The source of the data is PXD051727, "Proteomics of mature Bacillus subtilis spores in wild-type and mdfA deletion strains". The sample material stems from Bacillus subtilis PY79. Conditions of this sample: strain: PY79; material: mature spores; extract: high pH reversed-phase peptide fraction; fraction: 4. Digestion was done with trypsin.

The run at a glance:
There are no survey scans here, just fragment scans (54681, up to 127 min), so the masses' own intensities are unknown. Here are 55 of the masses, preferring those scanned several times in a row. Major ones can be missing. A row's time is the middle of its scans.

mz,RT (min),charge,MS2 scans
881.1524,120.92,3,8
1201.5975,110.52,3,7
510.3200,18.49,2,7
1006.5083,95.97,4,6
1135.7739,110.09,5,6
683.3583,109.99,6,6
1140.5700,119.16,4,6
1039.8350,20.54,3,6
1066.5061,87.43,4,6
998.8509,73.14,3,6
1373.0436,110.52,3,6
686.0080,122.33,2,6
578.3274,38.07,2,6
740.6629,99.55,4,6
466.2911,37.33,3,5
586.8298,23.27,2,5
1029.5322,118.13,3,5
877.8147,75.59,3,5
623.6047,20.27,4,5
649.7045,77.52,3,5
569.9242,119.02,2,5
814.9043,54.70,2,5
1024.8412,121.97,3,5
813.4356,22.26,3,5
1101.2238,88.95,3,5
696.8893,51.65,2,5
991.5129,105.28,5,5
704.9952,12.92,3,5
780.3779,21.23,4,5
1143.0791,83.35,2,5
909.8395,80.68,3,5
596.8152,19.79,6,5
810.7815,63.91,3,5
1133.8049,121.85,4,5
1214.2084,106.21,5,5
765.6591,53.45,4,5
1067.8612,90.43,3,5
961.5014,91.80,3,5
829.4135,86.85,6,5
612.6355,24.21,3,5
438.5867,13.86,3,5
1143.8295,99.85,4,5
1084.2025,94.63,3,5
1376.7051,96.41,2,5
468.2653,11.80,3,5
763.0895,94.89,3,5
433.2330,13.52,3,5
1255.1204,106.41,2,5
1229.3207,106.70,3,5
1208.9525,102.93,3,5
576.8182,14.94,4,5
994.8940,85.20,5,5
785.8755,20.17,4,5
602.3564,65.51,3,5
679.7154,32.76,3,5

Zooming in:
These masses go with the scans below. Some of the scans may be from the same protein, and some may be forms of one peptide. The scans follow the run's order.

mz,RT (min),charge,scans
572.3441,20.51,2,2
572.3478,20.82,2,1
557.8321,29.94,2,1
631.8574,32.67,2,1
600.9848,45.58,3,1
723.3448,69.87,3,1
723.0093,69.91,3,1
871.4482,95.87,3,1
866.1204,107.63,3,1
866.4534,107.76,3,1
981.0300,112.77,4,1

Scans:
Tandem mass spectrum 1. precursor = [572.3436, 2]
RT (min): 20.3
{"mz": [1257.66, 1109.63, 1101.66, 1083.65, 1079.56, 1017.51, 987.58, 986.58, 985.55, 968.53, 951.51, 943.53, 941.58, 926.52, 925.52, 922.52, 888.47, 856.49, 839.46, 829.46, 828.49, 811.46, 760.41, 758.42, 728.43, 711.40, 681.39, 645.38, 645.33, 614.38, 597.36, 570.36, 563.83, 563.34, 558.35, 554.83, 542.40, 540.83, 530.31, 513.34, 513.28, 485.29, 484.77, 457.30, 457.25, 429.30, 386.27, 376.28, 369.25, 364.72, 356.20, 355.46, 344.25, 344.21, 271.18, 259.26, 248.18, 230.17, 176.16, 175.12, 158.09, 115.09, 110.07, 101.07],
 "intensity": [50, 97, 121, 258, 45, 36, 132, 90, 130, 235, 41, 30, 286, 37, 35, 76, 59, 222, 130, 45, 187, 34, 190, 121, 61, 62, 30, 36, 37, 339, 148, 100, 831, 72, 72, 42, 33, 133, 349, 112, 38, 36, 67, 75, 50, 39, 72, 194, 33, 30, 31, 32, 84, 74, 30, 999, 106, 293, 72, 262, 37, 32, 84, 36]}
Call: (+229.16)-RIDNQLR
Estimated probability: 99%
Other contenders: n/a
From: Protein translocase subunit SecA (secA, P28366)
Peak annotations:
101.07 → immonium Q
158.09 → y1-NH3
175.12 → y1
230.17 → tag ion
271.18 → y2-NH3
356.20 → b4-NH3^2
364.72 → b4^2
386.27 → b1
485.29 → b6^2
513.28 → y4-NH3
530.31 → y4
563.34 → precursor-H2O^2
563.83 → precursor-NH3^2
597.36 → b3-NH3
614.38 → b3
645.33 → y5
711.40 → b4-NH3
728.43 → b4
758.42 → y6
828.49 → a5
839.46 → b5-NH3
856.49 → b5
Probably mixed in: (+229.16)-NITSDQEQGHK(+229.16) [z=3] - y1 376.28, b2 457.30, y2 513.34, b3 558.35, y3 570.36, b4 645.38, b5 760.41, b6 888.47, b7 1017.51

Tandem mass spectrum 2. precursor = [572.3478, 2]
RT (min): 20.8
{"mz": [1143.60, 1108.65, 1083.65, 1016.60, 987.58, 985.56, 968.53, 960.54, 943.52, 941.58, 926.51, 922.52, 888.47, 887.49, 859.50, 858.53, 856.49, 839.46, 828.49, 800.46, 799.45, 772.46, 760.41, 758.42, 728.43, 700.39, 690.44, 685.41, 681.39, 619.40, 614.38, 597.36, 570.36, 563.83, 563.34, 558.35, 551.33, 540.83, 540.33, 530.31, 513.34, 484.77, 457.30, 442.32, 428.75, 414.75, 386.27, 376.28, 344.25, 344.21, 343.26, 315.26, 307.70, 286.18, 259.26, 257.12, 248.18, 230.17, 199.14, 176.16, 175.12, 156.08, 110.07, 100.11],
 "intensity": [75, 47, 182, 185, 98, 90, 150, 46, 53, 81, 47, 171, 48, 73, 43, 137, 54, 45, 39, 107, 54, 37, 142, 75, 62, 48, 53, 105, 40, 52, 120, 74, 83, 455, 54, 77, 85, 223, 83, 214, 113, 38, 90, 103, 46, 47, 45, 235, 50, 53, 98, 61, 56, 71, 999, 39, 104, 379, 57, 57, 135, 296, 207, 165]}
Same precursor as scan 1. Shared peaks include that scan's b1, b3, b4, b5, y1, y4 and y6.
Call: (+229.16)-RIDNQLR
Estimated probability: 90%
Other contenders: n/a
From: Protein translocase subunit SecA (secA, P28366)
Peak annotations:
175.12 → y1
230.17 → tag ion
386.27 → b1
428.75 → b5^2
530.31 → y4
563.34 → precursor-H2O^2
563.83 → precursor-NH3^2
597.36 → b3-NH3
614.38 → b3
728.43 → b4
758.42 → y6
828.49 → a5
839.46 → b5-NH3
856.49 → b5

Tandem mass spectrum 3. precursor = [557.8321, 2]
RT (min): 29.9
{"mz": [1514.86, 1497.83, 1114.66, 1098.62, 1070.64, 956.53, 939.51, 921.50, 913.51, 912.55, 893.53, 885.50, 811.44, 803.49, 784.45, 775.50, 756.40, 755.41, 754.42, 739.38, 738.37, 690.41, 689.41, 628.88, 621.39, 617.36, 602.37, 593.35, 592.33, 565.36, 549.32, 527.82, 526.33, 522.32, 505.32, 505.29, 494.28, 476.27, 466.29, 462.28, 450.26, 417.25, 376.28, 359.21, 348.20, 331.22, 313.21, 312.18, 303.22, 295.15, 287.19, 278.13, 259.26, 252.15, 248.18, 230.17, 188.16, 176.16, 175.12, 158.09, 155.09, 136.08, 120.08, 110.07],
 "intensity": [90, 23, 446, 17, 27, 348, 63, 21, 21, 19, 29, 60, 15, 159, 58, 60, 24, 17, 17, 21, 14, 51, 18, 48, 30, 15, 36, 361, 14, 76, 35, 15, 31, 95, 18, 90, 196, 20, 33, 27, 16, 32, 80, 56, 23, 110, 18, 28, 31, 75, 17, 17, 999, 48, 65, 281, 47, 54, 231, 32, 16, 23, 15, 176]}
Call: (+229.16)-TYVPLHR
Estimated probability: 99%
Other contenders: n/a
From: Sporulenol synthase (sqhC, Q796C3)
Peak annotations:
110.07 → immonium H
136.08 → immonium Y
158.09 → y1-NH3
175.12 → y1
230.17 → tag ion
295.15 → y2-NH3
303.22 → a1
312.18 → y2
331.22 → b1
348.20 → int(PLH)
466.29 → a2
476.27 → b2-H2O
494.28 → b2
505.29 → y4-NH3
522.32 → y4
549.32 → precursor-NH3^2
565.36 → a3
593.35 → b3
621.39 → y5
690.41 → b4
775.50 → a5
784.45 → y6
803.49 → b5
1114.66 → precursor

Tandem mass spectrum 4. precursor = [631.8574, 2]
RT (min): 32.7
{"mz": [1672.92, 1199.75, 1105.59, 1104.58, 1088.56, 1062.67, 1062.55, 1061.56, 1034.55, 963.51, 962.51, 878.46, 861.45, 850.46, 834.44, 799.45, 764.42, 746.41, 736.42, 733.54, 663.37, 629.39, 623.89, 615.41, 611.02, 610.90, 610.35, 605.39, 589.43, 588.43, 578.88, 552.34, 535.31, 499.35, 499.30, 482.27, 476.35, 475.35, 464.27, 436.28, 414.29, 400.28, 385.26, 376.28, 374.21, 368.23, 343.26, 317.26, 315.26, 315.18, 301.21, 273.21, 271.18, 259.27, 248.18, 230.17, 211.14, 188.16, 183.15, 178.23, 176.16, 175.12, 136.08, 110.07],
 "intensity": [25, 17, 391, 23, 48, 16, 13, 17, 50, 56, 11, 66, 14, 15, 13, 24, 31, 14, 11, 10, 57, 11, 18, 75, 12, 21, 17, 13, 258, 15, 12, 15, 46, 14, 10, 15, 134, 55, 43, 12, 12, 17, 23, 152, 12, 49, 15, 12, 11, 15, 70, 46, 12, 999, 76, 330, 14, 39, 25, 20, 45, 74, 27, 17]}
Call: (+229.16)-AYAQTNPLR
Estimated probability: 99%
Other contenders: n/a
From: Protein translocase subunit SecA (secA, P28366)
Peak annotations:
136.08 → immonium Y
175.12 → y1
230.17 → tag ion
271.18 → y2-NH3
273.21 → a1
301.21 → b1
368.23 → y3-NH3
385.26 → y3
436.28 → a2
464.27 → b2
482.27 → y4-NH3
499.30 → y4
535.31 → b3
663.37 → b4
736.42 → a5
746.41 → b5-H2O
764.42 → b5
799.45 → y7
850.46 → a6
878.46 → b6
962.51 → y8

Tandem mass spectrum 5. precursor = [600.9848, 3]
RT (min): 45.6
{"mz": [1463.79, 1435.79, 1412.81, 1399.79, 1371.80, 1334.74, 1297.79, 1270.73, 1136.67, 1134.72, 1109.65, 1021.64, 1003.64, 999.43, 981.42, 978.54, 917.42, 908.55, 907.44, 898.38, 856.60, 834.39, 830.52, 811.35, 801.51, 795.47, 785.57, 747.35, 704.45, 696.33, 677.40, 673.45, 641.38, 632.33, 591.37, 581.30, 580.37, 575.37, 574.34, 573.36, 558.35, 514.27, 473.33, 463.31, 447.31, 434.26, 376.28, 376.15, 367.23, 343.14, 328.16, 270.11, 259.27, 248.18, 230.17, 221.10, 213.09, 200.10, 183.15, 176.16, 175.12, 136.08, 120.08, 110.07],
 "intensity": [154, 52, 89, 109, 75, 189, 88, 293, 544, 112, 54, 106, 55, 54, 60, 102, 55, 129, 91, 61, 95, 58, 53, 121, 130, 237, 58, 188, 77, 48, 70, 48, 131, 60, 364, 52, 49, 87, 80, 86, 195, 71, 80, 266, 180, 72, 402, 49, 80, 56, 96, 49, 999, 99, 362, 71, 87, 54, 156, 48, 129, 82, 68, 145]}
Call: (+229.16)-FGM(+15.99)DDSTPIQSK(+229.16) picked at isotope +1
Estimated probability: 99%
Other contenders: n/a
From: Protein translocase subunit SecA (secA, P28366)
Peak annotations:
120.08 → immonium F
230.17 → tag ion
376.28 → y1
434.26 → b2
463.31 → y2
573.36 → y3-H2O
574.34 → y3-NH3
581.30 → b3
591.37 → y3
632.33 → b4-CH4SO
696.33 → b4
704.45 → y4
747.35 → b5-CH4SO
801.51 → y5
811.35 → b5
834.39 → b6-CH4SO
898.38 → b6
981.42 → b7-H2O
999.43 → b7

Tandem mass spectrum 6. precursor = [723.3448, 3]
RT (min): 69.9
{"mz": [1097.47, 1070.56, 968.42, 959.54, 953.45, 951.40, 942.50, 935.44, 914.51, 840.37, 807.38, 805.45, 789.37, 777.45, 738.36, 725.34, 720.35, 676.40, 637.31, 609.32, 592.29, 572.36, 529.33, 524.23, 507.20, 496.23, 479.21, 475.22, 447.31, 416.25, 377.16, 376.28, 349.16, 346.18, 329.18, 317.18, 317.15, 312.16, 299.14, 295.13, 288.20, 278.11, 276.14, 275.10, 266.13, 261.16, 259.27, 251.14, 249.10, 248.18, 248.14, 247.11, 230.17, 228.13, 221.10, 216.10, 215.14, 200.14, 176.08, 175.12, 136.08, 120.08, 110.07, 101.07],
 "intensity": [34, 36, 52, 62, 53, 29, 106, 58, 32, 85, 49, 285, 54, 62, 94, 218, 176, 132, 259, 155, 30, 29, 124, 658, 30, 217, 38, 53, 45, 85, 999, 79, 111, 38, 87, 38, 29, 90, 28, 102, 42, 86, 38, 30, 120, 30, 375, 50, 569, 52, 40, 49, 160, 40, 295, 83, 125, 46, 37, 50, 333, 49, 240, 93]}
Call: (+229.16)-WLFEHQEQN(+0.98)GSWYGR picked at isotope +1
Estimated probability: 90%
Other contenders: n/a
From: Sporulenol synthase (sqhC, Q796C3)
Peak annotations:
101.07 → immonium Q
110.07 → immonium H
120.08 → immonium F
136.08 → immonium Y
175.12 → y1
230.17 → tag ion
416.25 → b1
529.33 → b2
676.40 → b3
725.34 → y6
777.45 → a4
805.45 → b4
840.37 → y7
914.51 → a5
942.50 → b5
951.40 → y8-NH3
968.42 → y8
1070.56 → b6
1097.47 → y9

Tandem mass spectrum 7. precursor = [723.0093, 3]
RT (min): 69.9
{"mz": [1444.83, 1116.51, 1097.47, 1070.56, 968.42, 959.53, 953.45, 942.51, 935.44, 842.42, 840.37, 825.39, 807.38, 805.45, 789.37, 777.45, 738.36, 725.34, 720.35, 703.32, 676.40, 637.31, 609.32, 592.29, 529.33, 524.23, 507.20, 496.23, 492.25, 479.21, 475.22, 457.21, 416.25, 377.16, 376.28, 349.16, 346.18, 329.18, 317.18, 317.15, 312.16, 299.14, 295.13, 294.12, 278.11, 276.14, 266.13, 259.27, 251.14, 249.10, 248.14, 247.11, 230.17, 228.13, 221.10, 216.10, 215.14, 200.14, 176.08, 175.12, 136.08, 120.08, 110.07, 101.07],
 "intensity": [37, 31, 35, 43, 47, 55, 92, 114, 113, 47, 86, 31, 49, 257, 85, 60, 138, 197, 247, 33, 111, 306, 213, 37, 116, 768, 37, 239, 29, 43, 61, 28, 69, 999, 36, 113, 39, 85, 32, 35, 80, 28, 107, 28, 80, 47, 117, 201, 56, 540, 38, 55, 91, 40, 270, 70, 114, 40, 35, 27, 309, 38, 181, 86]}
Call: (+229.16)-WLFEHQEQN(+0.98)GSWYGR
Estimated probability: 99%
Other contenders: n/a
From: Sporulenol synthase (sqhC, Q796C3)
Peak annotations:
101.07 → immonium Q
110.07 → immonium H
120.08 → immonium F
136.08 → immonium Y
175.12 → y1
230.17 → tag ion
416.25 → b1
529.33 → b2
676.40 → b3
725.34 → y6
777.45 → a4
805.45 → b4
840.37 → y7
942.51 → b5
968.42 → y8
1070.56 → b6
1097.47 → y9

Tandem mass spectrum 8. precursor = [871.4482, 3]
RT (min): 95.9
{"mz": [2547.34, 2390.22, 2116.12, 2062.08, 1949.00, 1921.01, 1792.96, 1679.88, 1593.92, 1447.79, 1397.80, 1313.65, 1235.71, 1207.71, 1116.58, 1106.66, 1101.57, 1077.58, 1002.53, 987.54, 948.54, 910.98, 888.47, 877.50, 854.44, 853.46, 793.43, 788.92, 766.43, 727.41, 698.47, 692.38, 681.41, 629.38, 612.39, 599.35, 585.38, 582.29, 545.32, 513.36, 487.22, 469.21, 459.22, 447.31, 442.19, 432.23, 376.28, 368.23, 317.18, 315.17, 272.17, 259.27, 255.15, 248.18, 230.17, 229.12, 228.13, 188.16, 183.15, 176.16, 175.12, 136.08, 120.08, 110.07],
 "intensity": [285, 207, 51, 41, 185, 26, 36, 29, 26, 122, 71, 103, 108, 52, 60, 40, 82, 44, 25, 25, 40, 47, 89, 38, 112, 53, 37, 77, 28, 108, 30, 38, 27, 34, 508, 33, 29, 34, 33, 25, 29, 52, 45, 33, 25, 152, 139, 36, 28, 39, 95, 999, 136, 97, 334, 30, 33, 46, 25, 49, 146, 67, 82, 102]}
Call: (+229.16)-SDIFGK(+229.16)EPDEMLELIM(+15.99)DR
Estimated probability: 98%
Other contenders: n/a
From: Protein translocase subunit SecA (secA, P28366)
Peak annotations:
120.08 → immonium F
175.12 → y1
230.17 → tag ion
432.23 → b2
545.32 → b3
599.35 → y5-CH4SO
692.38 → b4
788.92 → b10^2
854.44 → b11^2
910.98 → b12^2
1101.57 → y9-CH4SO
1106.66 → b6
1207.71 → a7
1235.71 → b7
1313.65 → y11-CH4SO
1447.79 → b9

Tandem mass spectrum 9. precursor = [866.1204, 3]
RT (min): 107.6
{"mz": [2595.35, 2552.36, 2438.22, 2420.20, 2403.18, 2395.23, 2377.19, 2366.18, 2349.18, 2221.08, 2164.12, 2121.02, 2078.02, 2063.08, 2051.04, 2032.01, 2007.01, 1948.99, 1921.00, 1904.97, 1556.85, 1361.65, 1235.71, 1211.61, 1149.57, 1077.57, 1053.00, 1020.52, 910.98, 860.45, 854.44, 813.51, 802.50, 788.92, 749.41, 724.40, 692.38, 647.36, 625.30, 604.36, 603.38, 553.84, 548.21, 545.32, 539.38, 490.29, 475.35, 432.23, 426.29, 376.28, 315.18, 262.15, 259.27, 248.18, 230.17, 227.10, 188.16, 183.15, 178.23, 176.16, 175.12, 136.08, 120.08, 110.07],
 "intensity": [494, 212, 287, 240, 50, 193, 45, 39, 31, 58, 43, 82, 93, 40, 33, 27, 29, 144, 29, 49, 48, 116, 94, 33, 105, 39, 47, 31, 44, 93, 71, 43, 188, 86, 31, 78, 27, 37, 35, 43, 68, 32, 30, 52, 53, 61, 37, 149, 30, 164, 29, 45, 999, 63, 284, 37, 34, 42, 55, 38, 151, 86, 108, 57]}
Relative to scan 8, the neutral mass is about 15.98 Da lighter. Shared peaks include that scan's b2, b3, b4, b7, b10^2, b11^2, b12^2 and y1.
Call: (+229.16)-SDIFGK(+229.16)EPDEMLELIMDR
Estimated probability: 99%
Other contenders: n/a
From: Protein translocase subunit SecA (secA, P28366)
Peak annotations:
120.08 → immonium F
175.12 → y1
230.17 → tag ion
315.18 → y5-H2O^2
432.23 → b2
545.32 → b3
553.84 → b6^2
647.36 → y5
692.38 → b4
724.40 → b9^2
749.41 → b5
788.92 → b10^2
854.44 → b11^2
860.45 → precursor-NH3^3
910.98 → b12^2
1020.52 → y8
1149.57 → y9
1235.71 → b7
1361.65 → y11
1904.97 → y14
2063.08 → b14

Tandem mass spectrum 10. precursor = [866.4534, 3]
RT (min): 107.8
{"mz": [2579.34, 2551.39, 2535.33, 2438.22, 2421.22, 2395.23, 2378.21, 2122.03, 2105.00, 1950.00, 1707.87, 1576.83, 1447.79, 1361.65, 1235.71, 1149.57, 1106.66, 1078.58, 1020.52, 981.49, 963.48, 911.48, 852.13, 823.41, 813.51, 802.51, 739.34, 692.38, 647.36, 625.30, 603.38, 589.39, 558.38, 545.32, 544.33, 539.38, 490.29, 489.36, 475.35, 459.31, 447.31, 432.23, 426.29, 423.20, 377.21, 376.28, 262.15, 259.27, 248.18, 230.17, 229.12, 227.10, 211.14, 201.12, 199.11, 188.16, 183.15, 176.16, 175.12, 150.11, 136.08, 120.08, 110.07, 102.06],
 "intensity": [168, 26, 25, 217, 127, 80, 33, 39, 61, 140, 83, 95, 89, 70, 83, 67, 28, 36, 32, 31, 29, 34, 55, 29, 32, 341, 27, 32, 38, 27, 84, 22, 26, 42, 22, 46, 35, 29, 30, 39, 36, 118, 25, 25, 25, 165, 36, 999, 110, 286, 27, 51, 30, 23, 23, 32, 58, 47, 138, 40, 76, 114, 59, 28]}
Call: (+229.16)-SDIFGK(+229.16)EPDEMLELIMDR picked at isotope +1
Estimated probability: 99%
Other contenders: n/a
From: Protein translocase subunit SecA (secA, P28366)
Peak annotations:
102.06 → immonium E
120.08 → immonium F
175.12 → y1
230.17 → tag ion
432.23 → b2
544.33 → int(GK(+229.16)E)
545.32 → b3
647.36 → y5
692.38 → b4
1020.52 → y8
1106.66 → b6
1149.57 → y9
1235.71 → b7
1361.65 → y11
1447.79 → b9
1576.83 → b10
1707.87 → b11
1950.00 → b13

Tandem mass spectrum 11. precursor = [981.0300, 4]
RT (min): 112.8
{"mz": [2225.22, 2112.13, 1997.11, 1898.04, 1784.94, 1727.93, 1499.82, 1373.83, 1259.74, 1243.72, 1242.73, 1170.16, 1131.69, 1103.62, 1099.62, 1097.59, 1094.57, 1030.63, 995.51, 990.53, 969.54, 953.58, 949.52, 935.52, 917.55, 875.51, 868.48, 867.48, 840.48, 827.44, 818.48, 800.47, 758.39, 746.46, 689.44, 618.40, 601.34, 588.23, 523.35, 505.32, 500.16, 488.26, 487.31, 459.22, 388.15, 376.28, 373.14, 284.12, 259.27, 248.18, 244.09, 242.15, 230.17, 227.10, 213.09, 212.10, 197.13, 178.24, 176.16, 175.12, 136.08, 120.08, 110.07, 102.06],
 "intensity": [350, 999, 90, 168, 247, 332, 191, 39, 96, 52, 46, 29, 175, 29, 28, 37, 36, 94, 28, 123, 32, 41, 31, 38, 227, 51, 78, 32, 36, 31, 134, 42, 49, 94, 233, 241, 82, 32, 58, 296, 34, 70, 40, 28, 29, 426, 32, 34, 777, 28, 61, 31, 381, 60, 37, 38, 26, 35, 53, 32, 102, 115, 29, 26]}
Call: (+229.16)-EELPEEWK(+229.16)LDGLVDLINTTYLDEGALEK(+229.16) picked at isotope +1
Estimated probability: 60%
Other contenders: (+229.16)-EELPEEWK(+229.16)LDGLVDLIN(+0.98)TTYLDEGALEK(+229.16) (prob. 40%)
Either deamidation, or the instrument picked a heavier isotope.
From: Protein translocase subunit SecA (secA, P28366)
Peak annotations (top candidate):
102.06 → immonium E
136.08 → immonium Y
227.10 → int(PE)
230.17 → tag ion
242.15 → int(GAL)
373.14 → int(DEGA)
376.28 → y1
487.31 → y2-H2O
488.26 → b2
505.32 → y2
601.34 → b3
618.40 → y3
689.44 → y4
746.46 → y5
827.44 → b5
875.51 → y6
949.52 → b12^2
990.53 → y7
1103.62 → y8
1499.82 → b8
1727.93 → b10
1784.94 → b11
1898.04 → b12
1997.11 → b13
2112.13 → b14
2225.22 → b15

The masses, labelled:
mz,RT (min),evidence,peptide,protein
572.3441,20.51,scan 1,(+229.16)-RIDNQLR,secA
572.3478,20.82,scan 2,(+229.16)-RIDNQLR,secA
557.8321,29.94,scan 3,(+229.16)-TYVPLHR,sqhC
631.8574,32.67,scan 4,(+229.16)-AYAQTNPLR,secA
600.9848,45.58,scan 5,(+229.16)-FGM(+15.99)DDSTPIQSK(+229.16) picked at isotope +1,secA
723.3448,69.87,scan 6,(+229.16)-WLFEHQEQN(+0.98)GSWYGR picked at isotope +1,sqhC
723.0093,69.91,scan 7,(+229.16)-WLFEHQEQN(+0.98)GSWYGR,sqhC
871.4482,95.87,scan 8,(+229.16)-SDIFGK(+229.16)EPDEMLELIM(+15.99)DR,secA
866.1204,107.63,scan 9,(+229.16)-SDIFGK(+229.16)EPDEMLELIMDR,secA
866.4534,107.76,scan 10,(+229.16)-SDIFGK(+229.16)EPDEMLELIMDR picked at isotope +1,secA
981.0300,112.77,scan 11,(+229.16)-EELPEEWK(+229.16)LDGLVDLINTTYLDEGALEK(+229.16) picked at isotope +1 (uncertain),secA

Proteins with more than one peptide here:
- Scans 1, 2, 4, 5, 8, 9, 10 and 11: 5 peptides of Protein translocase subunit SecA (secA, P28366). These scans cover residues 517-523, 561-572, 646-691 and 742-750 of its 841 residues.
- Scans 3, 6 and 7: 2 peptides of Sporulenol synthase (sqhC, Q796C3). These scans cover residues 471-485 and 541-547 of its 632 residues.